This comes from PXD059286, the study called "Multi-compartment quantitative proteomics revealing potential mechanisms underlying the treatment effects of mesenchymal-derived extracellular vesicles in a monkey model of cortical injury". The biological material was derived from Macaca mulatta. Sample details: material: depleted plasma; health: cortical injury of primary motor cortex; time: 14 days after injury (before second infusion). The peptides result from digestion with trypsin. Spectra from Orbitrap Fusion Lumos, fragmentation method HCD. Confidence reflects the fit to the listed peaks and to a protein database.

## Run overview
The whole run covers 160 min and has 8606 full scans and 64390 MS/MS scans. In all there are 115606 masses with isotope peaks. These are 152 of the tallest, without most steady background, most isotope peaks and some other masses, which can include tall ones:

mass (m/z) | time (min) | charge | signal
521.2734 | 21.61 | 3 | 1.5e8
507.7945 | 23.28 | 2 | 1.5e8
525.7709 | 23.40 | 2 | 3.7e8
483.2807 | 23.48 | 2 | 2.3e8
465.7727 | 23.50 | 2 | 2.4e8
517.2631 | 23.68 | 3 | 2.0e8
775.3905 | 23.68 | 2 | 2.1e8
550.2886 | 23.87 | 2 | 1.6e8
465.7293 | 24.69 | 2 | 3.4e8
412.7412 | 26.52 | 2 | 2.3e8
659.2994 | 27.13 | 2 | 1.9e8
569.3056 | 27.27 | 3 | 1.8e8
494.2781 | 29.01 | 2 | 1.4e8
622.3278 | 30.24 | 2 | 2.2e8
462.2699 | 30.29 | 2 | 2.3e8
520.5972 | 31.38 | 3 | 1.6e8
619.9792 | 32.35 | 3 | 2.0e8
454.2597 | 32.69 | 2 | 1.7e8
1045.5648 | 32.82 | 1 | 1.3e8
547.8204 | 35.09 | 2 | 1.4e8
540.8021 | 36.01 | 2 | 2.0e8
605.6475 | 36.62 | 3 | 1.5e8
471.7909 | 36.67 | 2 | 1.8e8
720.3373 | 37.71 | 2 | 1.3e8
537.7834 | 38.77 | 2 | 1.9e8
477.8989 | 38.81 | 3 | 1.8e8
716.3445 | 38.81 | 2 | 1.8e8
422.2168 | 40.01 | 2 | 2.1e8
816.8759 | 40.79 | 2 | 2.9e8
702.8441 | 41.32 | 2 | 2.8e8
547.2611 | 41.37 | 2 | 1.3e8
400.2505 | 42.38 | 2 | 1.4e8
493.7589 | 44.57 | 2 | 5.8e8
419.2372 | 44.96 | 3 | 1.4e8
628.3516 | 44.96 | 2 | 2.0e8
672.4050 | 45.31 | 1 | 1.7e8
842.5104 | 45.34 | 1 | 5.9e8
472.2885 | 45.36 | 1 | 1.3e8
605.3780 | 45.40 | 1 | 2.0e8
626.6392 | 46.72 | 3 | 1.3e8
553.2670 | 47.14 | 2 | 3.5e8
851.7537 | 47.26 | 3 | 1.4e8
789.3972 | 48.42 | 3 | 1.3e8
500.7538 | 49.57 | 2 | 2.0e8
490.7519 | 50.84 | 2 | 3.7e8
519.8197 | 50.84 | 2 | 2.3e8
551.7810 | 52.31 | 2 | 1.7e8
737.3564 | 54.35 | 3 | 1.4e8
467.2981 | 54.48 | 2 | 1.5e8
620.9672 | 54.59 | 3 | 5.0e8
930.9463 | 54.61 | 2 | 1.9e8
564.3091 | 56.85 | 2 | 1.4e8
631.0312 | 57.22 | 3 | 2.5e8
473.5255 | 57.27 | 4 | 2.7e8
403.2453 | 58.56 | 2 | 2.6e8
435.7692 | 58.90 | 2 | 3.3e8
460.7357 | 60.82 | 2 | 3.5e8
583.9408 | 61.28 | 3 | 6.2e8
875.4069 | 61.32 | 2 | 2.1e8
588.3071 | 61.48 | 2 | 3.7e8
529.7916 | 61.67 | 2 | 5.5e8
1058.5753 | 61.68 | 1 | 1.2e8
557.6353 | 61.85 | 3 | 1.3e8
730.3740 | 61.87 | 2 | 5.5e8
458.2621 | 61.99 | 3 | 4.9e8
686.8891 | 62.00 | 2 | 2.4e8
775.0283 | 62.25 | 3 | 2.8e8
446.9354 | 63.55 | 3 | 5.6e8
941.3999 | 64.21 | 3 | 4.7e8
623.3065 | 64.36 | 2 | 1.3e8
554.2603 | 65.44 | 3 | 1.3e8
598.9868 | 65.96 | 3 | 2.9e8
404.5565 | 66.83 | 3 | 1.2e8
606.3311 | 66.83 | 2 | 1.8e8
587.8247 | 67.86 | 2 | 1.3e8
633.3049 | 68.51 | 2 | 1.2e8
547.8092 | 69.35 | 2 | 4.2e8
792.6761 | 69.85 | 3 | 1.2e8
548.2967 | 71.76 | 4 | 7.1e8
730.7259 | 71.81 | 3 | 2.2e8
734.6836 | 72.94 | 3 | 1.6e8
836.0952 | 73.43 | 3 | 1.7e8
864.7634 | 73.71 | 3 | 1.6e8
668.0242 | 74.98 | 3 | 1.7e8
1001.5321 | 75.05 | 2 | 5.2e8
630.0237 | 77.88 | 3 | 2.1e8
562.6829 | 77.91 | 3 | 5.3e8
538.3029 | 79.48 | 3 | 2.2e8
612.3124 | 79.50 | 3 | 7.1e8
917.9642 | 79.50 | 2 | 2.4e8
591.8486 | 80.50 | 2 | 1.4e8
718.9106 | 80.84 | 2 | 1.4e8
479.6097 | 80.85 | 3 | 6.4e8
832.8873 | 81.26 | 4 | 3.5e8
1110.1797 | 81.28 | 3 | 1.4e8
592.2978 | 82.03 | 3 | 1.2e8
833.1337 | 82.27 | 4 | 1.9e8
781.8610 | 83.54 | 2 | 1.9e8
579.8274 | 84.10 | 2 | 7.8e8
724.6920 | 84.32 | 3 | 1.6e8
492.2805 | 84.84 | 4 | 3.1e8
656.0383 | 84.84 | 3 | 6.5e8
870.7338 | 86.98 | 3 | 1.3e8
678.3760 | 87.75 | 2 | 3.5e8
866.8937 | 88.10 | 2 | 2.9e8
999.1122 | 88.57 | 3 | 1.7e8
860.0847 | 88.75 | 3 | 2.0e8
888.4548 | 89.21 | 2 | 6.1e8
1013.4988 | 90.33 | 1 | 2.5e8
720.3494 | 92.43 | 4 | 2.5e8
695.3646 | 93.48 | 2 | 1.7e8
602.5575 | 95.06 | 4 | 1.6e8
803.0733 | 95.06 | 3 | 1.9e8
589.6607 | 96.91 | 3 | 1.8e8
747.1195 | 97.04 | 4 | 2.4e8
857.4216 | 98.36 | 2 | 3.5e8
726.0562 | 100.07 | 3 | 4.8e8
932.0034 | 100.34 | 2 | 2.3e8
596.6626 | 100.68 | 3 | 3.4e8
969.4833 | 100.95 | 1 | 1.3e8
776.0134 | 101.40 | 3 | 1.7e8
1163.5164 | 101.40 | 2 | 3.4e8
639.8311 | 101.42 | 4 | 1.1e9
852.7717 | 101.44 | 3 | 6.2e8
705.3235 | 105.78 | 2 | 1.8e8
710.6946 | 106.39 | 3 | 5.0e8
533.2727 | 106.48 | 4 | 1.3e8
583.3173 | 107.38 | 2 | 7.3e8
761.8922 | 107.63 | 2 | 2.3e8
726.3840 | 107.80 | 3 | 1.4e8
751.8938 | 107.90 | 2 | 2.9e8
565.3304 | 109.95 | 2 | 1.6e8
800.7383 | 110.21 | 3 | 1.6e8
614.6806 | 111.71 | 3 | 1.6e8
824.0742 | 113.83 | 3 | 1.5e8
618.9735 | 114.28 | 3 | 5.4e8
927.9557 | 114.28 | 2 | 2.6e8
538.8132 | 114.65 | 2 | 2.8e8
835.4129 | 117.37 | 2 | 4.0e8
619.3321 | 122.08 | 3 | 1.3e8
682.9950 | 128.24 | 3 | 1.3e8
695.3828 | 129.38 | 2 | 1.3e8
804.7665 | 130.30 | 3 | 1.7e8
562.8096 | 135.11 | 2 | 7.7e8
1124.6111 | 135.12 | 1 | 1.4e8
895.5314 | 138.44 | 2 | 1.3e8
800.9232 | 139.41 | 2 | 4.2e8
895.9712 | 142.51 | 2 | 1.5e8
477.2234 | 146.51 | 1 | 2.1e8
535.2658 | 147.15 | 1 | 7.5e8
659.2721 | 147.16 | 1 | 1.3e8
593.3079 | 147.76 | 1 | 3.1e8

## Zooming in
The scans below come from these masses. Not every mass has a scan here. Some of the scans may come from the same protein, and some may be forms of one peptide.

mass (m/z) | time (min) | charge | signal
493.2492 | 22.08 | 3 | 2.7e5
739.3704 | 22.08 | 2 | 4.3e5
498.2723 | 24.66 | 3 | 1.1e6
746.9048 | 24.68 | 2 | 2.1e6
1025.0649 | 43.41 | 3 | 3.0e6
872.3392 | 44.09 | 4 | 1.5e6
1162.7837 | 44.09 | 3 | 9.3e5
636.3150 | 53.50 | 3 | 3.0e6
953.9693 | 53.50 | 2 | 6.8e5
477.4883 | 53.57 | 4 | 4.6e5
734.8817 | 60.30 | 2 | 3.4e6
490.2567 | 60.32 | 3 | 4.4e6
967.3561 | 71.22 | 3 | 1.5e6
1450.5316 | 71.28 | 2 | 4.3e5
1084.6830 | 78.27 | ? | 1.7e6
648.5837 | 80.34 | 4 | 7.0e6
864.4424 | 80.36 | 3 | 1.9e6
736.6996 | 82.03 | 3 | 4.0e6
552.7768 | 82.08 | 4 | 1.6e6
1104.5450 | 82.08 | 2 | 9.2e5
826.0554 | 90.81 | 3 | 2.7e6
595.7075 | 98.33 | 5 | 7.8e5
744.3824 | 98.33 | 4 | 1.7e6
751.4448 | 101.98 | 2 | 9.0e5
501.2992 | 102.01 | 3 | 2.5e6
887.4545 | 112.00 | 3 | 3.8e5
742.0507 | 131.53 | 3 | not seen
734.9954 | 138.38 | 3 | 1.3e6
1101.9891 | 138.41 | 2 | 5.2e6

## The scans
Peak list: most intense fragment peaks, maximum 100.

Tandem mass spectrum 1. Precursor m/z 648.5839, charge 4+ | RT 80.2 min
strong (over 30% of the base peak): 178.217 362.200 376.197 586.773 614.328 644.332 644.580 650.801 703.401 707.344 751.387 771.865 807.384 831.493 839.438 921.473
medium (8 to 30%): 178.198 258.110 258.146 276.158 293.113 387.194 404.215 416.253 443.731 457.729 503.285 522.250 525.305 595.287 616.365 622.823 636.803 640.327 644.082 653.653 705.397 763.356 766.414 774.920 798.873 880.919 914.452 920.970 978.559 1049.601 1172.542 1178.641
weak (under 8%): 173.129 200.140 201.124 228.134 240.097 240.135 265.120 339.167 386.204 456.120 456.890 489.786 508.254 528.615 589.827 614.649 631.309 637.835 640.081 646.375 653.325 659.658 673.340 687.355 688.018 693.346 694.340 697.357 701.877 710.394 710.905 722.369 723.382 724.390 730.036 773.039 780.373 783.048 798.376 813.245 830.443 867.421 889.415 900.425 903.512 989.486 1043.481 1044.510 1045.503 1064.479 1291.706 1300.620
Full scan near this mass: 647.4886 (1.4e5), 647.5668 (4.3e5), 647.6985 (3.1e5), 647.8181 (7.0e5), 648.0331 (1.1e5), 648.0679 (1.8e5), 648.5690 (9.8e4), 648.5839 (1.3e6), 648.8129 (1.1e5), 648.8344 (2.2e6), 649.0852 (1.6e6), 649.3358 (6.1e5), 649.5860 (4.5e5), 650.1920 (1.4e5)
Peaks accounted for: 276.158 (y2) | 404.215 (y3) | 503.285 (y4) | 616.365 (y5) | 703.401 (y6) | 831.493 (y7) | 416.253 (y7++) | 978.559 (y8) | 489.786 (y8++) | 1049.601 (y9) | 525.305 (y9++) | 1178.641 (y10) | 589.827 (y10++) | 646.375 (y11++) | 710.394 (y12++) | 774.920 (y13++) | 839.438 (y14++) | 920.970 (y15++) | 228.134 (b2) | 614.328 (b5) | 751.387 (b6) | 376.197 (b6++) | 914.452 (b7) | 457.729 (b7++) | 522.250 (b8++) | 1172.542 (b9) | 586.773 (b9++) | 650.801 (b10++) | 707.344 (b11++) | 771.865 (b12++) | 807.384 (b13++) | 880.919 (b14++) | 730.036 (b18+++) | 258.146 (y2-H2O) | 386.204 (y3-H2O) | 766.414 (y13-NH3++) | 830.443 (y14-H2O++) | 1045.503 (y17-NH3++) | 763.356 (b12-NH3++) | 798.376 (b13-H2O++) | 798.873 (b13-NH3++) | 200.140 (a2) | 644.082 (parent-H2O++++) | 644.332 (parent-NH3++++) | 173.129 (internal-SI-CO) | 201.124 (internal-SI) | 240.097 (internal-EQ-H2O) | 258.110 (internal-EQ) | 265.120 (internal-YE-CO) | 293.113 (internal-YE) | 644.580 (parent-NH3++++ 13C) | 921.473 (y15++ 13C)
Best hit: NLRTEHYEEQIEAFKSIVQEK [high, 99%]
Source protein: Complement component C9 (C9, F7GRY2)

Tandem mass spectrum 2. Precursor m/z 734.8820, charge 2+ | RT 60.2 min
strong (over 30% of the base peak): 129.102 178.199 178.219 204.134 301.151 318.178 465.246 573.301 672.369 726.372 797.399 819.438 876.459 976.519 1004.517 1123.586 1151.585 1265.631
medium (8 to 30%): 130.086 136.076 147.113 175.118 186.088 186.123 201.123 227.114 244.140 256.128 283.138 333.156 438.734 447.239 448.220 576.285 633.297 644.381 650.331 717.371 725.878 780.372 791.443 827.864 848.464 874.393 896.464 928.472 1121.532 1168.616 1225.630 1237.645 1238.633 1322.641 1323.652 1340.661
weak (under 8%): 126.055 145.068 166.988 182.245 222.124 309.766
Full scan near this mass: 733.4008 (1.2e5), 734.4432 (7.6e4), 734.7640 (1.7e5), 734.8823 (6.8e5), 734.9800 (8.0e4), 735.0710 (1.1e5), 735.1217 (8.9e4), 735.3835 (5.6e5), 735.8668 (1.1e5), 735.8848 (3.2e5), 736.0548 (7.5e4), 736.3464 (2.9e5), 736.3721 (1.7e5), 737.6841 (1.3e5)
Peaks accounted for: 147.113 (y1) | 204.134 (y2) | 318.178 (y3) | 465.246 (y4) | 650.331 (y6) | 797.399 (y7) | 896.464 (y8) | 1225.630 (y11) | 244.140 (b2) | 573.301 (b5) | 672.369 (b6) | 819.438 (b7) | 876.459 (b8) | 438.734 (b8++) | 1004.517 (b9) | 1151.585 (b10) | 1265.631 (b11) | 1322.641 (b12) | 129.102 (y1-H2O) | 130.086 (y1-NH3) | 186.123 (y2-H2O) | 301.151 (y3-NH3) | 447.239 (y4-H2O) | 448.220 (y4-NH3) | 633.297 (y6-NH3) | 780.372 (y7-NH3) | 227.114 (b2-NH3) | 791.443 (a7) | 848.464 (a8) | 976.519 (a9) | 1123.586 (a10) | 725.878 (parent-H2O++) | 726.372 (parent-NH3++) | 186.088 (internal-GQ) | 201.123 (internal-SI) | 333.156 (internal-FGQ) | 1323.652 (b12 13C)
Best hit: SRSIEVFGQFNGK [high, 99%]
Source protein: Complement component C9 (C9, F7GRY2)

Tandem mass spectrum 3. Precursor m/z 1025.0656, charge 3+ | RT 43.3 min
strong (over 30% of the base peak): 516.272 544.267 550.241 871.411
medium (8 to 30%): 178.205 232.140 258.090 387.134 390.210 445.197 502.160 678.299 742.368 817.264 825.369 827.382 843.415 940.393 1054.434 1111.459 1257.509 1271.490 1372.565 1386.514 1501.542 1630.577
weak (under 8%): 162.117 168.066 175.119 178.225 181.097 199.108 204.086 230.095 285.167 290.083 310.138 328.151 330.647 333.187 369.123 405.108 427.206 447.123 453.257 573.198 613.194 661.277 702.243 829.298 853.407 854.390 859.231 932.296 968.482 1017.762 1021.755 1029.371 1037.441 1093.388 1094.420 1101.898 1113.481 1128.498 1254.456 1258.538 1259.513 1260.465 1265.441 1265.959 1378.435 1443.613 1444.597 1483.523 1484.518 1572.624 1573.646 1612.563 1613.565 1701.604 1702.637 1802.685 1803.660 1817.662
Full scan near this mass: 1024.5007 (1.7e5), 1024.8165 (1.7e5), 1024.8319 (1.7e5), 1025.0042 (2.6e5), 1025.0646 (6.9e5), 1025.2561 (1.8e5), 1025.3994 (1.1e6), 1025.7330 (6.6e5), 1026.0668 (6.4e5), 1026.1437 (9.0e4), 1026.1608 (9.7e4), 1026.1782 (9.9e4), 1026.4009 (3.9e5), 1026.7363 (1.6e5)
Peaks accounted for: 175.119 (y1) | 232.140 (y2) | 333.187 (y3) | 390.210 (y4) | 550.241 (y5) | 678.299 (y6) | 825.369 (y7) | 940.393 (y8) | 1054.434 (y9) | 1111.459 (y10) | 1271.490 (y11) | 1386.514 (y12) | 1501.542 (y13) | 1630.577 (y14) | 1701.604 (y15) | 1101.898 (y19++) | 285.167 (b2) | 445.197 (b3) | 544.267 (b4) | 742.368 (b6) | 871.411 (b7) | 1128.498 (b9) | 1372.565 (b11) | 1443.613 (b12) | 1572.624 (b13) | 1802.685 (b15) | 661.277 (y6-NH3) | 330.647 (y6-H2O++) | 1094.420 (y10-NH3) | 1254.456 (y11-NH3) | 1483.523 (y13-H2O) | 1484.518 (y13-NH3) | 1612.563 (y14-H2O) | 1613.565 (y14-NH3) | 1093.388 (y19-NH3++) | 853.407 (b7-H2O) | 854.390 (b7-NH3) | 427.206 (b7-H2O++) | 516.272 (a4) | 843.415 (a7) | 181.097 (internal-PT-H2O) | 199.108 (internal-PT) | 230.095 (internal-PC[+57.0215]-CO) | 258.090 (internal-PC[+57.0215]) | 290.083 (internal-C[+57.0215]E) | 310.138 (internal-PTE-H2O) | 328.151 (internal-PTE) | 369.123 (internal-EPC[+57.0215]-H2O) | 387.134 (internal-EPC[+57.0215]) | 405.108 (internal-C[+57.0215]ED) | 502.160 (internal-PC[+57.0215]ED) | 573.198 (internal-PC[+57.0215]EDA) | 702.243 (internal-PC[+57.0215]EDAE)
Best hit: RQC[+57.0215]VPTEPC[+57.0215]EDAEDDC[+57.0215]GNDFQC[+57.0215]GTGR [high, 99%]
Source protein: Complement component C9 (C9, F7GRY2)

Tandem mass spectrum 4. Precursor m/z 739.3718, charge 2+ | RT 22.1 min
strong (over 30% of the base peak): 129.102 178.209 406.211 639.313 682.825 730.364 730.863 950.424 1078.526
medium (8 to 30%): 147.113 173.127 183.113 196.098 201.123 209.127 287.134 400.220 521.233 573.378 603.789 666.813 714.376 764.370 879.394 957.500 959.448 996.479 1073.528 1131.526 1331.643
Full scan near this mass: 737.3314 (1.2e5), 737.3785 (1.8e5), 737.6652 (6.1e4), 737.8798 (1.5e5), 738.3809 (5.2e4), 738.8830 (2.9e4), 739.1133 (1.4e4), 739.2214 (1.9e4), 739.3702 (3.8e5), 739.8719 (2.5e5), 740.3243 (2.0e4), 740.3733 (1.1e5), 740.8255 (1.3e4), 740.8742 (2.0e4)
Peaks accounted for: 147.113 (y1) | 406.211 (y3) | 521.233 (y4) | 764.370 (y6) | 879.394 (y7) | 950.424 (y8) | 1078.526 (y9) | 603.789 (y11++) | 639.313 (y12++) | 682.825 (y13++) | 201.123 (b2) | 400.220 (b5) | 714.376 (b8) | 957.500 (b10) | 1331.643 (b13) | 129.102 (y1-H2O) | 1131.526 (y10-H2O) | 183.113 (b2-H2O) | 173.127 (a2) | 730.364 (parent-H2O++) | 730.863 (parent-NH3++) | 287.134 (internal-SAGA)
Best hit: ISAGAKADKDDC[+57.0215]VK [high, 99%]
Source protein: Complement component C9 (C9, F7GRY2)

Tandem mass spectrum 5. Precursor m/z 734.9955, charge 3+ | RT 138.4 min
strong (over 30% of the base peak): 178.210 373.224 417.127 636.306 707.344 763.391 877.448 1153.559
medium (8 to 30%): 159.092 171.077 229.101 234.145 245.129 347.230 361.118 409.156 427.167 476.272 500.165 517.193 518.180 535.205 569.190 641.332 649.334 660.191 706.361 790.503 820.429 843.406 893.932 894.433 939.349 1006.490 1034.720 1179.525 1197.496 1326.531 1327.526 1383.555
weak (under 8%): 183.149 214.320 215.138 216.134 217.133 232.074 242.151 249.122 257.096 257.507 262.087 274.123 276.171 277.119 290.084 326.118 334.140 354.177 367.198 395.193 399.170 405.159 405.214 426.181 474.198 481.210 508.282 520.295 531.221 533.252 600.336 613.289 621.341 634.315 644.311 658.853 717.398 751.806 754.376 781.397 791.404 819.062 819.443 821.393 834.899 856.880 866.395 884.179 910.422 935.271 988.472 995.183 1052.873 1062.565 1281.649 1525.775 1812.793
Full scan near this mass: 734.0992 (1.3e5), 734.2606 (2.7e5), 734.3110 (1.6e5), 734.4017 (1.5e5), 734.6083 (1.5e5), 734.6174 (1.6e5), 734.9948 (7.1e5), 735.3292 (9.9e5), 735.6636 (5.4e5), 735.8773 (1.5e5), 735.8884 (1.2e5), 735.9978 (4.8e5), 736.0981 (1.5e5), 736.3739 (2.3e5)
Peaks accounted for: 234.145 (y2) | 347.230 (y3) | 476.272 (y4) | 636.306 (y5) | 707.344 (y6) | 354.177 (y6++) | 820.429 (y7) | 877.448 (y8) | 1006.490 (y9) | 1153.559 (y10) | 1281.649 (y11) | 641.332 (y11++) | 1525.775 (y13) | 763.391 (y13++) | 843.406 (y14++) | 893.932 (y15++) | 257.096 (b2) | 417.127 (b3) | 518.180 (b4) | 1197.496 (b9) | 1326.531 (b10) | 1383.555 (b11) | 216.134 (y2-H2O) | 988.472 (y9-H2O) | 834.899 (y14-NH3++) | 500.165 (b4-H2O) | 660.191 (b5-H2O) | 229.101 (a2) | 217.133 (internal-PF-CO) | 232.074 (internal-AC[+57.0215]) | 242.151 (internal-GIA) | 245.129 (internal-PF) | 249.122 (internal-FE-CO) | 262.087 (internal-C[+57.0215]T) | 274.123 (internal-LC[+57.0215]) | 276.171 (internal-FK) | 277.119 (internal-FE) | 290.084 (internal-C[+57.0215]E) | 334.140 (internal-FEG) | 361.118 (internal-AC[+57.0215]E) | 373.224 (internal-PFK) | 405.159 (internal-C[+57.0215]PF) | 405.214 (internal-KFE) | 520.295 (internal-PFKF) | 533.252 (internal-C[+57.0215]PFK) | 535.205 (internal-LC[+57.0215]TC[+57.0215]) | 649.334 (internal-PFKFE) | 706.361 (internal-PFKFEG) | 894.433 (y15++ 13C) | 1327.526 (b10 13C)
Best hit: C[+39.9949]LC[+57.0215]TC[+57.0215]PFKFEGIAC[+57.0215]EISK [medium, 75%]
Source protein: Complement component C9 (C9, F7GRY2), if the peptide is right

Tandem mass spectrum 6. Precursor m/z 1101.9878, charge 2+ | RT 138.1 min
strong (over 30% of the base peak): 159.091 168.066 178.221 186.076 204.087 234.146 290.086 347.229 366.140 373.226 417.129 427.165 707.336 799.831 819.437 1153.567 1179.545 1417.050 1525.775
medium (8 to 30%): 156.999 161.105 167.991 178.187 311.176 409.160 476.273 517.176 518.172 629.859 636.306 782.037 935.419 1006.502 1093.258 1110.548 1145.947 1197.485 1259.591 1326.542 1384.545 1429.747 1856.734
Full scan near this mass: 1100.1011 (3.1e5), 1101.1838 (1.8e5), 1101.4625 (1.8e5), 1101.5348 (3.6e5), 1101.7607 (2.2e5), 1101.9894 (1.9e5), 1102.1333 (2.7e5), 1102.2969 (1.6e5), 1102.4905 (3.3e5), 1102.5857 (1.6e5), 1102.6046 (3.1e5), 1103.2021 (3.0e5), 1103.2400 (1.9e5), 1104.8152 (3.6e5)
Peaks accounted for: 234.146 (y2) | 347.229 (y3) | 476.273 (y4) | 636.306 (y5) | 707.336 (y6) | 1006.502 (y9) | 1153.567 (y10) | 1525.775 (y13) | 417.129 (b3) | 518.172 (b4) | 1197.485 (b9) | 1326.542 (b10) | 1856.734 (b15) | 373.226 (internal-PFK)
Best hit: C[+39.9949]LC[+57.0215]TC[+57.0215]PFKFEGIAC[+57.0215]EISK [medium, 75%]
Source protein: Complement component C9 (C9, F7GRY2), if the peptide is right

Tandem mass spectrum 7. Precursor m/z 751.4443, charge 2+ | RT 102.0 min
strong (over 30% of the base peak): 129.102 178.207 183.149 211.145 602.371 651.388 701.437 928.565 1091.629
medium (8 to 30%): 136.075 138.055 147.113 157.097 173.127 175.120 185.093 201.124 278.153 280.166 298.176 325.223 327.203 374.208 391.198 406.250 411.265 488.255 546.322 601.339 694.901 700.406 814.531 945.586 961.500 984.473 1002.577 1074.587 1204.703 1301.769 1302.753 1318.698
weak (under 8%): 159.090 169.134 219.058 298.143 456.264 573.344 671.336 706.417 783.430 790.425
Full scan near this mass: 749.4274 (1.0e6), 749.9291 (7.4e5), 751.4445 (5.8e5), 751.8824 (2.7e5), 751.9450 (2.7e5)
Peaks accounted for: 147.113 (y1) | 278.153 (y2) | 406.250 (y3) | 602.371 (y5) | 701.437 (y6) | 814.531 (y7) | 928.565 (y8) | 1091.629 (y9) | 546.322 (y9++) | 1204.703 (y10) | 1301.769 (y11) | 651.388 (y11++) | 694.901 (y12++) | 201.124 (b2) | 298.176 (b3) | 411.265 (b4) | 129.102 (y1-H2O) | 1074.587 (y9-NH3) | 280.166 (b3-H2O) | 671.336 (b6-NH3) | 783.430 (b7-H2O) | 173.127 (a2) | 157.097 (internal-SP-CO) | 183.149 (internal-PI-CO) | 185.093 (internal-SP) | 211.145 (internal-PI) | 325.223 (internal-PVK) | 327.203 (internal-NLV) | 374.208 (internal-PIY) | 391.198 (internal-IYN) | 456.264 (internal-PVKM) | 601.339 (internal-PIYNL) | 700.406 (internal-PIYNLV) | 136.075 (imm(Y))
Best hit: LSPIYNLVPVKMK [high, 99%]
Source protein: Complement component C9 (C9, F7GRY2)

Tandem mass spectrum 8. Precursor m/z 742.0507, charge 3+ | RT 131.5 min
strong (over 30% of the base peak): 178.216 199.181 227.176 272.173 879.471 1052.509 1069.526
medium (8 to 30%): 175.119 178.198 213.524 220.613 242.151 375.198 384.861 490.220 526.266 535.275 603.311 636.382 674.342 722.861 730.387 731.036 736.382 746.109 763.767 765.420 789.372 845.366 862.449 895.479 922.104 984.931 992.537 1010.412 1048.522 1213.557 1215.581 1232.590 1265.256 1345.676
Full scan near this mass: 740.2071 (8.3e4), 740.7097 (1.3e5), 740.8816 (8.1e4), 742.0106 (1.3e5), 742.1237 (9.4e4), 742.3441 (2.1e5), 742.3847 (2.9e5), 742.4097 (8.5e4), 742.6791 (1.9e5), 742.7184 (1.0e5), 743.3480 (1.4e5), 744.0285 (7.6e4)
Peaks accounted for: 636.382 (y5) | 765.420 (y6) | 879.471 (y7) | 992.537 (y8) | 1048.522 (y17++) | 1069.526 (b9) | 535.275 (b9++) | 1232.590 (b10) | 1345.676 (b11) | 862.449 (y7-NH3) | 1052.509 (b9-NH3) | 526.266 (b9-H2O++) | 1215.581 (b10-NH3) | 736.382 (parent-NH3+++)
Best hit: QNLERAIEDYINEFSVRK [fairly high, 90%]
Source protein: Complement component C9 (C9, F7GRY2)

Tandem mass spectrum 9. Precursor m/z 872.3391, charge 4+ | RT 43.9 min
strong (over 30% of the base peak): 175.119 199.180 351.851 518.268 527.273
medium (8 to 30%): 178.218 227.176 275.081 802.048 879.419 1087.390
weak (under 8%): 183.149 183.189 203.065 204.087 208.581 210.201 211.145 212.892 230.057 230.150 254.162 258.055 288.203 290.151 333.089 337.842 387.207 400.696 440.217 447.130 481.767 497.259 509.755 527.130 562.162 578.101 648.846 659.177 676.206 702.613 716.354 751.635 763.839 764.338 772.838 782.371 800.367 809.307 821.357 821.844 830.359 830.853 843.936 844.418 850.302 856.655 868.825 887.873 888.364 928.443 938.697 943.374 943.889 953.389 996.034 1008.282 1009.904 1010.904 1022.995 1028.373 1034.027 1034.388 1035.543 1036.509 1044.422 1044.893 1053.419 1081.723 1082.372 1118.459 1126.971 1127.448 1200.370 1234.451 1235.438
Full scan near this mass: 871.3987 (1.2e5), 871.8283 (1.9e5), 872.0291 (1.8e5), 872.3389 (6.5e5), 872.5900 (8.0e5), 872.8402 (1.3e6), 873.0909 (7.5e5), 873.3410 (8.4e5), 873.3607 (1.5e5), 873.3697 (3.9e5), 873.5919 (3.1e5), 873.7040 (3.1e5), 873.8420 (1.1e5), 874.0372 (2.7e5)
Peaks accounted for: 175.119 (y1) | 290.151 (y2) | 400.696 (y6++) | 527.273 (y8++) | 351.851 (y8+++) | 772.838 (y12++) | 830.359 (y13++) | 887.873 (y14++) | 1009.904 (y16++) | 1053.419 (y17++) | 702.613 (y17+++) | 751.635 (y18+++) | 938.697 (y23+++) | 996.034 (y25+++) | 1087.390 (y27+++) | 227.176 (b2) | 387.207 (b3) | 1234.451 (b11) | 782.371 (y6-H2O) | 1035.543 (y8-H2O) | 1036.509 (y8-NH3) | 518.268 (y8-H2O++) | 763.839 (y12-H2O++) | 764.338 (y12-NH3++) | 821.357 (y13-H2O++) | 821.844 (y13-NH3++) | 943.374 (y15-H2O++) | 943.889 (y15-NH3++) | 1044.422 (y17-H2O++) | 1044.893 (y17-NH3++) | 199.180 (a2) | 203.065 (internal-SD) | 254.162 (internal-PR) | 275.081 (internal-C[+57.0215]N) | 333.089 (internal-DC[+57.0215]G) | 447.130 (internal-C[+57.0215]NGD)
Best hit: LLC[+57.0215]NGDNDC[+57.0215]GDFSDEDDC[+57.0215]ESDPRPPC[+57.0215]RDR [high, 99%]
Source protein: Complement component C9 (C9, F7GRY2)

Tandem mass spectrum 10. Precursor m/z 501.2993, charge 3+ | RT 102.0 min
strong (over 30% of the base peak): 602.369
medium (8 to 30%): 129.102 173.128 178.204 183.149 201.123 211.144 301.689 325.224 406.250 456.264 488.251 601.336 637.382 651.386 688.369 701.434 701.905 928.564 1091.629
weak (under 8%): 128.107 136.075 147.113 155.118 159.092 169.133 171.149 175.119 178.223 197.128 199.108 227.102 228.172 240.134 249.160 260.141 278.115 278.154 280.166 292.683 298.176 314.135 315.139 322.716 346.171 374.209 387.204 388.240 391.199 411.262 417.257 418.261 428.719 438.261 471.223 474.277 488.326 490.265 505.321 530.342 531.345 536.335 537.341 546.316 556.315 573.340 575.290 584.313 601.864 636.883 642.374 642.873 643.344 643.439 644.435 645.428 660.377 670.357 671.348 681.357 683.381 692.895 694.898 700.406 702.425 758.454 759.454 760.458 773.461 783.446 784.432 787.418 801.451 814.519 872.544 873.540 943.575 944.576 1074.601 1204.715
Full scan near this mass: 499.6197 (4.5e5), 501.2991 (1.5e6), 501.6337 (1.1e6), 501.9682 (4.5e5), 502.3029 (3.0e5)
The same neutral mass as scan 7, at another charge and at about the same time. The peaks in common include that scan's y6, y7, y8, y9, y9++, y10, y11++ and y12++.
Peaks accounted for: 147.113 (y1) | 278.154 (y2) | 406.250 (y3) | 505.321 (y4) | 602.369 (y5) | 301.689 (y5++) | 701.434 (y6) | 814.519 (y7) | 928.564 (y8) | 1091.629 (y9) | 546.316 (y9++) | 1204.715 (y10) | 651.386 (y11++) | 694.898 (y12++) | 201.123 (b2) | 298.176 (b3) | 411.262 (b4) | 688.369 (b6) | 801.451 (b7) | 129.102 (y1-H2O) | 260.141 (y2-H2O) | 388.240 (y3-H2O) | 1074.601 (y9-NH3) | 642.873 (y11-NH3++) | 280.166 (b3-H2O) | 556.315 (b5-H2O) | 670.357 (b6-H2O) | 671.348 (b6-NH3) | 783.446 (b7-H2O) | 784.432 (b7-NH3) | 173.128 (a2) | 773.461 (a7) | 169.133 (internal-VP-CO) | 183.149 (internal-PI-CO) | 197.128 (internal-VP) | 211.144 (internal-PI) | 228.172 (internal-VK) | 278.115 (internal-YN) | 325.224 (internal-PVK) | 374.209 (internal-PIY) | 391.199 (internal-IYN) | 456.264 (internal-PVKM) | 488.251 (internal-PIYN) | 490.265 (internal-YNLV) | 601.336 (internal-PIYNL) | 700.406 (internal-PIYNLV) | 136.075 (imm(Y))
Best hit: LSPIYNLVPVKMK [high, 99%]
Source protein: Complement component C9 (C9, F7GRY2)

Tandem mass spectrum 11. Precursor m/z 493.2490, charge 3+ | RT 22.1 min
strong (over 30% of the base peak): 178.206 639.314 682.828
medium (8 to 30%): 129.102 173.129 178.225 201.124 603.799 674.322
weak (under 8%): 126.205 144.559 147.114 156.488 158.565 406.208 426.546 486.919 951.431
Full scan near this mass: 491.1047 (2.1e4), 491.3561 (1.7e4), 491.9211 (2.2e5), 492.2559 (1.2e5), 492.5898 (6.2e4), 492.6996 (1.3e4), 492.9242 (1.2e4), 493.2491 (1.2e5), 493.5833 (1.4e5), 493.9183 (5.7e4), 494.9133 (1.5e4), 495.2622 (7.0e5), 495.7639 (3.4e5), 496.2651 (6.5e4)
Same neutral mass as scan 4, in a different charge state and at about the same time. Shared peaks include that scan's b2, y1, y3, y11++, y12++ and y13++.
Peaks accounted for: 147.114 (y1) | 406.208 (y3) | 603.799 (y11++) | 639.314 (y12++) | 426.546 (y12+++) | 682.828 (y13++) | 201.124 (b2) | 129.102 (y1-H2O) | 674.322 (y13-NH3++) | 173.129 (a2)
Best hit: ISAGAKADKDDC[+57.0215]VK [fairly high, 90%]
Source protein: Complement component C9 (C9, F7GRY2)

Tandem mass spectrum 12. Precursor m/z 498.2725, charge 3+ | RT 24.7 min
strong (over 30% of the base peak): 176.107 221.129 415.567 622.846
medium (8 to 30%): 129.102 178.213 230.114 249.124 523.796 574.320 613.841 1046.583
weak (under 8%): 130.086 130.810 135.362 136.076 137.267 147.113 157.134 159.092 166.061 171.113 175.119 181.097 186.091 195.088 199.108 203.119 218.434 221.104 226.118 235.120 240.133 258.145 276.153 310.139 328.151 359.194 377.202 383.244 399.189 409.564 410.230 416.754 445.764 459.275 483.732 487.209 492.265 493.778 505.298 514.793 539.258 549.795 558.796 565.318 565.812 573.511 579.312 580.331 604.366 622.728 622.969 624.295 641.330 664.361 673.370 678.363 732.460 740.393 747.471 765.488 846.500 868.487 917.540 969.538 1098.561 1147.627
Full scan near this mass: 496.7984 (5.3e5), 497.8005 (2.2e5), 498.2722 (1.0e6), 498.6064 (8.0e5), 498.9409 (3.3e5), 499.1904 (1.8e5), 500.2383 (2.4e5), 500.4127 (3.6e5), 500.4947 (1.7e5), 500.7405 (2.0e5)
Peaks accounted for: 147.113 (y1) | 276.153 (y2) | 377.202 (y3) | 505.298 (y4) | 604.366 (y5) | 732.460 (y6) | 846.500 (y7) | 917.540 (y8) | 459.275 (y8++) | 1046.583 (y9) | 523.796 (y9++) | 1147.627 (y10) | 574.320 (y10++) | 622.846 (y11++) | 415.567 (y11+++) | 673.370 (y12++) | 249.124 (b2) | 129.102 (y1-H2O) | 130.086 (y1-NH3) | 258.145 (y2-H2O) | 359.194 (y3-H2O) | 514.793 (y9-H2O++) | 565.318 (y10-H2O++) | 613.841 (y11-H2O++) | 664.361 (y12-H2O++) | 549.795 (b10-H2O++) | 221.129 (a2) | 492.265 (parent-H2O+++) | 171.113 (internal-TP-CO) | 181.097 (internal-TP-H2O) | 199.108 (internal-TP) | 310.139 (internal-PTE-H2O) | 328.151 (internal-PTE) | 399.189 (internal-PTEA)
Best hit: FTPTEANKVKTEK [high, 99%]
Source protein: Complement component C9 (C9, F7GRY2)

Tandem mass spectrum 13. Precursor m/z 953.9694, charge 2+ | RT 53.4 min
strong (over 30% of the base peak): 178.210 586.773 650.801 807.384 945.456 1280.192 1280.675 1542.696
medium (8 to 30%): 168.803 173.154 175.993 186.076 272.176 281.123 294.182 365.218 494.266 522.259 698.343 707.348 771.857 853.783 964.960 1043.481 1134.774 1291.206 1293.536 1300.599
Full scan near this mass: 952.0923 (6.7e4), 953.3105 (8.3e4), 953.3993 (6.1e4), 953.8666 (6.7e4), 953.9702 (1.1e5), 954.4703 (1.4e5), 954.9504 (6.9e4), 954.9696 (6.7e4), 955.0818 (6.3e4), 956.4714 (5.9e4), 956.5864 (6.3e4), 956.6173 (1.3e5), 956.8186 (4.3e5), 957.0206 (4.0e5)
Relative to scan 1, the neutral mass is about 684.38 Da lighter. Shared peaks include that scan's b8++, b9++, b10++, b11++, b12++ and b13++. Moved by the same mass: scan 1's y8 to 294.182 (y2 here), y9 to 365.218 (y3 here), y10 to 494.266 (y4 here).
Peaks accounted for: 294.182 (y2) | 365.218 (y3) | 494.266 (y4) | 1043.481 (b8) | 522.259 (b8++) | 586.773 (b9++) | 1300.599 (b10) | 650.801 (b10++) | 707.348 (b11++) | 1542.696 (b12) | 771.857 (b12++) | 807.384 (b13++) | 698.343 (b11-H2O++) | 945.456 (parent-NH3++)
Best hit: NLRTEHYEEQIEAFK [fairly high, 90%]
Source protein: Complement component C9 (C9, F7GRY2)

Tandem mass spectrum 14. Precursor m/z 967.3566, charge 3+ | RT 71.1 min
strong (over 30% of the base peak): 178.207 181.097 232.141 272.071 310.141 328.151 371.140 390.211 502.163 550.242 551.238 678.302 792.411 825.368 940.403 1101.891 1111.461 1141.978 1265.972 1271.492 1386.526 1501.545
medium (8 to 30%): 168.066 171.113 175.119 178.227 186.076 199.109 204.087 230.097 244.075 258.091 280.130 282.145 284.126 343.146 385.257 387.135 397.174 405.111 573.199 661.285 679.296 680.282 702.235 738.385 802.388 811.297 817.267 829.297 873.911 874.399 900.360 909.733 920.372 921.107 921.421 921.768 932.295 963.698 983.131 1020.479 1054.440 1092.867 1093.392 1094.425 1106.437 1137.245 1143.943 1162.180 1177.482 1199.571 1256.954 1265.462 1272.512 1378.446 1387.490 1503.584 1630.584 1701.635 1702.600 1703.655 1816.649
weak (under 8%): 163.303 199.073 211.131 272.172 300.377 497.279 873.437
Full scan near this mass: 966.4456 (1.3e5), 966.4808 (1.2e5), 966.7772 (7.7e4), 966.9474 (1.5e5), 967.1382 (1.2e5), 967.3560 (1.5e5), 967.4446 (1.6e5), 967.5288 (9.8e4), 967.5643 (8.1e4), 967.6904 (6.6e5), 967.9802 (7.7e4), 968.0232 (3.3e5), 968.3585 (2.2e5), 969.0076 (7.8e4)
Against scan 3, the neutral mass is about 173.13 Da lighter. Recurring here: scan 3's y9, y10, y11, y12, y13, y14, y15 and y19++. Moved by the same mass: that scan's b3 to 272.071 (b2 here), b4 to 371.140 (b3 here).
Peaks accounted for: 175.119 (y1) | 232.141 (y2) | 390.211 (y4) | 550.242 (y5) | 678.302 (y6) | 825.368 (y7) | 940.403 (y8) | 1054.440 (y9) | 1111.461 (y10) | 1271.492 (y11) | 1386.526 (y12) | 1501.545 (y13) | 1630.584 (y14) | 1701.635 (y15) | 1816.649 (y16) | 1101.891 (y19++) | 1265.462 (y22++) | 272.071 (b2) | 371.140 (b3) | 1094.425 (y10-NH3) | 1256.954 (y22-NH3++) | 244.075 (a2) | 343.146 (a3) | 171.113 (internal-PT-CO) | 181.097 (internal-PT-H2O) | 199.109 (internal-PT) | 230.097 (internal-PC[+57.0215]-CO) | 258.091 (internal-PC[+57.0215]) | 310.141 (internal-PTE-H2O) | 328.151 (internal-PTE) | 387.135 (internal-EPC[+57.0215]) | 405.111 (internal-C[+57.0215]ED) | 502.163 (internal-PC[+57.0215]ED) | 573.199 (internal-PC[+57.0215]EDA) | 1265.972 (y22++ 13C)
Best hit: [-17.0265]-QC[+57.0215]VPTEPC[+57.0215]EDAEDDC[+57.0215]GNDFQC[+57.0215]GTGR [high, 99%]
Source protein: Complement component C9 (C9, F7GRY2)

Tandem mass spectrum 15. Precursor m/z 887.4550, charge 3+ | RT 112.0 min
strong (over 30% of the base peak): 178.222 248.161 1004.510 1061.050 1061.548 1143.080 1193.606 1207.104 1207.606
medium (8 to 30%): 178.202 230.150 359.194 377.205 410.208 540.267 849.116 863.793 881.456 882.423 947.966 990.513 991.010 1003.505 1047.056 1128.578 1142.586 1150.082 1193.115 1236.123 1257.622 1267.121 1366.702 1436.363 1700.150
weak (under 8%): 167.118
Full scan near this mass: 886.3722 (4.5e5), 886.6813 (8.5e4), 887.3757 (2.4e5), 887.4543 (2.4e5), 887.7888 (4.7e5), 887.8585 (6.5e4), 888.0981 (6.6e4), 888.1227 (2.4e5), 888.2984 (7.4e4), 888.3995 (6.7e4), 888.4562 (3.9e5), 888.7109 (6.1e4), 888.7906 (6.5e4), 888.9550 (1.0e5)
Peaks accounted for: 248.161 (y2) | 377.205 (y3) | 540.267 (y4) | 849.116 (y21+++) | 947.966 (b16++) | 1004.510 (b17++) | 1061.050 (b18++) | 1142.586 (b19++) | 1207.104 (b20++) | 1257.622 (b21++) | 230.150 (y2-H2O) | 359.194 (y3-H2O) | 881.456 (parent-H2O+++) | 1061.548 (b18++ 13C) | 1143.080 (b19++ 13C) | 1207.606 (b20++ 13C)
Best hit: DGNTLTYYRRPWNVASLIYETK [fairly high, 90%]
Source protein: Complement component C9 (C9, F7GRY2)

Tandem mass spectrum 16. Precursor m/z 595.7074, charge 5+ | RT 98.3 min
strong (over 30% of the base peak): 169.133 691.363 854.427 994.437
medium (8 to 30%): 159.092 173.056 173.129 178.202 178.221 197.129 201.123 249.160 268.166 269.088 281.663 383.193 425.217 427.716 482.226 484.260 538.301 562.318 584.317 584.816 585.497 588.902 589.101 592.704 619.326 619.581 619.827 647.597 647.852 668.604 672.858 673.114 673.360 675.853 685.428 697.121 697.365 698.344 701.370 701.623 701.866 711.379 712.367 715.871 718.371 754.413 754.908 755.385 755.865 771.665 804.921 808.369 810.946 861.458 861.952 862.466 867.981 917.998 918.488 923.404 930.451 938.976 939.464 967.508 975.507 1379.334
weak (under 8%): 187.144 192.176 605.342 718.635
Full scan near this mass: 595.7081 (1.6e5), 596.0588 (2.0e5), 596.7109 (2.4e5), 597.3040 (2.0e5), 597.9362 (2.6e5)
Compared with scan 15, this peptide measures about 314.16 Da heavier. Shifted by that mass: scan 15's y2 to 562.318 (y5 here), y3 to 691.363 (y6 here), y4 to 854.427 (y7 here).
Peaks accounted for: 562.318 (y5) | 281.663 (y5++) | 691.363 (y6) | 854.427 (y7) | 427.716 (y7++) | 967.508 (y8) | 484.260 (y8++) | 584.317 (y10++) | 619.827 (y11++) | 173.056 (b2) | 673.360 (y6-H2O) | 269.088 (b3-H2O) | 939.464 (b16-NH3++) | 159.092 (imm(W)) | 584.816 (y10++ 13C)
Best hit: DGNTLTYYRRPWNVASLIYETKGEK [fairly high, 90%]
Source protein: Complement component C9 (C9, F7GRY2)

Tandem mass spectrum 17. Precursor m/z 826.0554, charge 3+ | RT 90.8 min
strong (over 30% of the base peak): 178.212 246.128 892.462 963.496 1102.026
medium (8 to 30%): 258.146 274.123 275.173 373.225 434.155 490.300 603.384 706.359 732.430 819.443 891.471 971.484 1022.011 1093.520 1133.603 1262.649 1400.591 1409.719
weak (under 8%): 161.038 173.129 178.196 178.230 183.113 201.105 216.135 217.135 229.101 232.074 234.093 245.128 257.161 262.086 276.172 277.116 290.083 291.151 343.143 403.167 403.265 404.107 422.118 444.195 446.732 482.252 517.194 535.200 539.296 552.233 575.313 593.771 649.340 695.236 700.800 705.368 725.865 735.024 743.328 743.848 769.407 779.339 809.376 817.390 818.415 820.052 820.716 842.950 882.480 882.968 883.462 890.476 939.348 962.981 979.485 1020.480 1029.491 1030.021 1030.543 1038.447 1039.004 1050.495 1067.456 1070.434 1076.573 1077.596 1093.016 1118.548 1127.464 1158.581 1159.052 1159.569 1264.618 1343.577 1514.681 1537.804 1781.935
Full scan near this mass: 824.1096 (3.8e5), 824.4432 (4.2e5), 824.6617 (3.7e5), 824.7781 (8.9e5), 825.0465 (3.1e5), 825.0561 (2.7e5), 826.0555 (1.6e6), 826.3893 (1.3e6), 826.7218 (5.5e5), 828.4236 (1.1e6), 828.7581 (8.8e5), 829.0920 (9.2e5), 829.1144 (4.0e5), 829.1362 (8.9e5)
Peaks accounted for: 275.173 (y2) | 403.265 (y3) | 490.300 (y4) | 603.384 (y5) | 732.430 (y6) | 892.462 (y7) | 446.732 (y7++) | 963.496 (y8) | 482.252 (y8++) | 1076.573 (y9) | 1133.603 (y10) | 1262.649 (y11) | 1409.719 (y12) | 705.368 (y12++) | 1537.804 (y13) | 769.407 (y13++) | 842.950 (y14++) | 1781.935 (y15) | 891.471 (y15++) | 971.484 (y16++) | 1022.011 (y17++) | 1102.026 (y18++) | 735.024 (y18+++) | 1158.581 (y19++) | 274.123 (b2) | 434.155 (b3) | 535.200 (b4) | 695.236 (b5) | 939.348 (b7) | 1067.456 (b8) | 1343.577 (b10) | 1400.591 (b11) | 700.800 (b11++) | 257.161 (y2-H2O) | 258.146 (y2-NH3) | 882.968 (y15-NH3++) | 962.981 (y16-NH3++) | 1093.016 (y18-H2O++) | 1093.520 (y18-NH3++) | 517.194 (b4-H2O) | 246.128 (a2) | 820.052 (parent-H2O+++) | 216.135 (internal-SK) | 217.135 (internal-PF-CO) | 232.074 (internal-AC[+57.0215]) | 234.093 (internal-C[+57.0215]T-CO) | 245.128 (internal-PF) | 262.086 (internal-C[+57.0215]T) | 276.172 (internal-FK) | 290.083 (internal-C[+57.0215]E) | 373.225 (internal-PFK) | 403.167 (internal-C[+57.0215]EI) | 404.107 (internal-C[+57.0215]TC[+57.0215]-H2O) | 422.118 (internal-C[+57.0215]TC[+57.0215]) | 649.340 (internal-PFKFE) | 706.359 (internal-PFKFEG) | 883.462 (y15-NH3++ 13C)
Best hit: C[+57.0215]LC[+57.0215]TC[+57.0215]PFKFEGIAC[+57.0215]EISKQK [high, 99%]
Source protein: Complement component C9 (C9, F7GRY2)

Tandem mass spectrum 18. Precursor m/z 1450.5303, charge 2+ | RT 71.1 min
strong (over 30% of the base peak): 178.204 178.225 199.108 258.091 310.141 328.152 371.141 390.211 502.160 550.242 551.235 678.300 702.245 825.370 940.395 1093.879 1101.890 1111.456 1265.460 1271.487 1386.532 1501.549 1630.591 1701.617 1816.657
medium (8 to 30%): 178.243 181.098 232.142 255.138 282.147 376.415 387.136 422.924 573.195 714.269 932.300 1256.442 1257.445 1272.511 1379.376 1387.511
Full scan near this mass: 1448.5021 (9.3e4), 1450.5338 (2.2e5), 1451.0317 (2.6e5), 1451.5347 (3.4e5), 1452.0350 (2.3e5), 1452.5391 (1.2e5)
Same neutral mass as scan 14, at another charge and at about the same time. Recurring here: scan 14's y11, y12, y13, y14, y15, y16, y19++ and y22++.
Peaks accounted for: 232.142 (y2) | 390.211 (y4) | 550.242 (y5) | 678.300 (y6) | 825.370 (y7) | 940.395 (y8) | 1111.456 (y10) | 1271.487 (y11) | 1386.532 (y12) | 1501.549 (y13) | 1630.591 (y14) | 1701.617 (y15) | 1816.657 (y16) | 1101.890 (y19++) | 1265.460 (y22++) | 371.141 (b3) | 1256.442 (y22-H2O++) | 551.235 (b5-H2O) | 181.098 (internal-PT-H2O) | 199.108 (internal-PT) | 258.091 (internal-PC[+57.0215]) | 310.141 (internal-PTE-H2O) | 328.152 (internal-PTE) | 387.136 (internal-EPC[+57.0215]) | 502.160 (internal-PC[+57.0215]ED) | 702.245 (internal-PC[+57.0215]EDAE)
Best hit: [-17.0265]-QC[+57.0215]VPTEPC[+57.0215]EDAEDDC[+57.0215]GNDFQC[+57.0215]GTGR [high, 99%]
Source protein: Complement component C9 (C9, F7GRY2)

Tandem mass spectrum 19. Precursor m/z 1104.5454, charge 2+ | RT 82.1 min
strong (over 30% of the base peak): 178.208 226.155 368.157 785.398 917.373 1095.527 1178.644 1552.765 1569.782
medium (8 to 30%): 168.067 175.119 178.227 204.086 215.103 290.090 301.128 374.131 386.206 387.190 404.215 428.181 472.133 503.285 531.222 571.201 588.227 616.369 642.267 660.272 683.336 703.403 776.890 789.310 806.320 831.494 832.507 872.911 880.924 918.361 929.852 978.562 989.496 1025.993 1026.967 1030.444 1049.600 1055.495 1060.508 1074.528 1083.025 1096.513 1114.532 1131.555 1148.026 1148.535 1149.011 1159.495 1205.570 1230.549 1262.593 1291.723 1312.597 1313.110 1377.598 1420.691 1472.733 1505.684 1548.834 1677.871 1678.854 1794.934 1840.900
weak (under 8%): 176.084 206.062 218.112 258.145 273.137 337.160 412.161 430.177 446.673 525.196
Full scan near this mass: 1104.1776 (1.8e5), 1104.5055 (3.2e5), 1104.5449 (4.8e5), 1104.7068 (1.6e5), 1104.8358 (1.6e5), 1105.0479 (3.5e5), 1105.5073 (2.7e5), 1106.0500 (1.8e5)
Relative to scan 1, this peptide measures about 383.23 Da lighter. Recurring here: scan 1's y3, y4, y5, y6, y7, y8, y9 and y10. Moved by the same mass: scan 1's b6 to 368.157 (b3 here), b7 to 531.222 (b4 here), b9 to 789.310 (b6 here).
Peaks accounted for: 404.215 (y3) | 503.285 (y4) | 616.369 (y5) | 703.403 (y6) | 831.494 (y7) | 978.562 (y8) | 1049.600 (y9) | 1178.644 (y10) | 1291.723 (y11) | 1548.834 (y13) | 1677.871 (y14) | 989.496 (y16++) | 368.157 (b3) | 531.222 (b4) | 660.272 (b5) | 789.310 (b6) | 917.373 (b7) | 1030.444 (b8) | 1159.495 (b9) | 1230.549 (b10) | 1377.598 (b11) | 1505.684 (b12) | 258.145 (y2-H2O) | 386.206 (y3-H2O) | 387.190 (y3-NH3) | 1095.527 (parent-H2O++)
Best hit: TEHYEEQIEAFKSIVQEK [high, 99%]
Source protein: Complement component C9 (C9, F7GRY2)

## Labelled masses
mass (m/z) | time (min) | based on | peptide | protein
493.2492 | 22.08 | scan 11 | ISAGAKADKDDC[+57.0215]VK | Complement component C9 (F7GRY2)
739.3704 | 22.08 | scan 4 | ISAGAKADKDDC[+57.0215]VK | Complement component C9 (F7GRY2)
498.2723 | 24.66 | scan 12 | FTPTEANKVKTEK | Complement component C9 (F7GRY2)
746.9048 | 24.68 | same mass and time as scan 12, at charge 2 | FTPTEANKVKTEK | Complement component C9 (F7GRY2)
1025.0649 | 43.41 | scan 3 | RQC[+57.0215]VPTEPC[+57.0215]EDAEDDC[+57.0215]GNDFQC[+57.0215]GTGR | Complement component C9 (F7GRY2)
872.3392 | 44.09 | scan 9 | LLC[+57.0215]NGDNDC[+57.0215]GDFSDEDDC[+57.0215]ESDPRPPC[+57.0215]RDR | Complement component C9 (F7GRY2)
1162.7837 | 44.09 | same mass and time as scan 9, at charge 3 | LLC[+57.0215]NGDNDC[+57.0215]GDFSDEDDC[+57.0215]ESDPRPPC[+57.0215]RDR | Complement component C9 (F7GRY2)
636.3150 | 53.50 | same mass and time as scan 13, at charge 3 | NLRTEHYEEQIEAFK | Complement component C9 (F7GRY2)
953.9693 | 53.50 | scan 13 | NLRTEHYEEQIEAFK | Complement component C9 (F7GRY2)
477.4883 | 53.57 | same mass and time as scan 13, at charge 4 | NLRTEHYEEQIEAFK | Complement component C9 (F7GRY2)
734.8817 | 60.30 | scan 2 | SRSIEVFGQFNGK | Complement component C9 (F7GRY2)
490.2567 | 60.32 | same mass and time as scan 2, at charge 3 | SRSIEVFGQFNGK | Complement component C9 (F7GRY2)
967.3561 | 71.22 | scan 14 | [-17.0265]-QC[+57.0215]VPTEPC[+57.0215]EDAEDDC[+57.0215]GNDFQC[+57.0215]GTGR | Complement component C9 (F7GRY2)
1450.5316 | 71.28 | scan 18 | [-17.0265]-QC[+57.0215]VPTEPC[+57.0215]EDAEDDC[+57.0215]GNDFQC[+57.0215]GTGR | Complement component C9 (F7GRY2)
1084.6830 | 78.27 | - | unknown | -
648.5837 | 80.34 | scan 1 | NLRTEHYEEQIEAFKSIVQEK | Complement component C9 (F7GRY2)
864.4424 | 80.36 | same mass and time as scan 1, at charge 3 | NLRTEHYEEQIEAFKSIVQEK | Complement component C9 (F7GRY2)
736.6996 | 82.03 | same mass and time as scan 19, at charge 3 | TEHYEEQIEAFKSIVQEK | Complement component C9 (F7GRY2)
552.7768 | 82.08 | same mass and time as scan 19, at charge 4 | TEHYEEQIEAFKSIVQEK | Complement component C9 (F7GRY2)
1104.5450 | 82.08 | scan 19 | TEHYEEQIEAFKSIVQEK | Complement component C9 (F7GRY2)
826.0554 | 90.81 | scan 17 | C[+57.0215]LC[+57.0215]TC[+57.0215]PFKFEGIAC[+57.0215]EISKQK | Complement component C9 (F7GRY2)
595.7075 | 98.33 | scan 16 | DGNTLTYYRRPWNVASLIYETKGEK | Complement component C9 (F7GRY2)
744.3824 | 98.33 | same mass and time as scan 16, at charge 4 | DGNTLTYYRRPWNVASLIYETKGEK | Complement component C9 (F7GRY2)
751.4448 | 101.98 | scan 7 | LSPIYNLVPVKMK | Complement component C9 (F7GRY2)
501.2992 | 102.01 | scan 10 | LSPIYNLVPVKMK | Complement component C9 (F7GRY2)
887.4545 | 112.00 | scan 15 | DGNTLTYYRRPWNVASLIYETK | Complement component C9 (F7GRY2)
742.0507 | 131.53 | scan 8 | QNLERAIEDYINEFSVRK | Complement component C9 (F7GRY2)
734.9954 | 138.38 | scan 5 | C[+39.9949]LC[+57.0215]TC[+57.0215]PFKFEGIAC[+57.0215]EISK (uncertain) | Complement component C9 (F7GRY2), if the peptide is right
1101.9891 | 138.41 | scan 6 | C[+39.9949]LC[+57.0215]TC[+57.0215]PFKFEGIAC[+57.0215]EISK (uncertain) | Complement component C9 (F7GRY2), if the peptide is right

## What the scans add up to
- Scans 1, 2, 3, 4, 7, 8, 9, 10, 11, 12, 13, 14, 15, 16, 17, 18 and 19: 14 peptides of Complement component C9 (C9, F7GRY2). These scans cover residues 64-76, 86-111, 117-145, 186-231, 243-255, 396-409, 475-487, 494-511 and 528-547 of its 561 residues. Scans 5 and 6 may belong here too.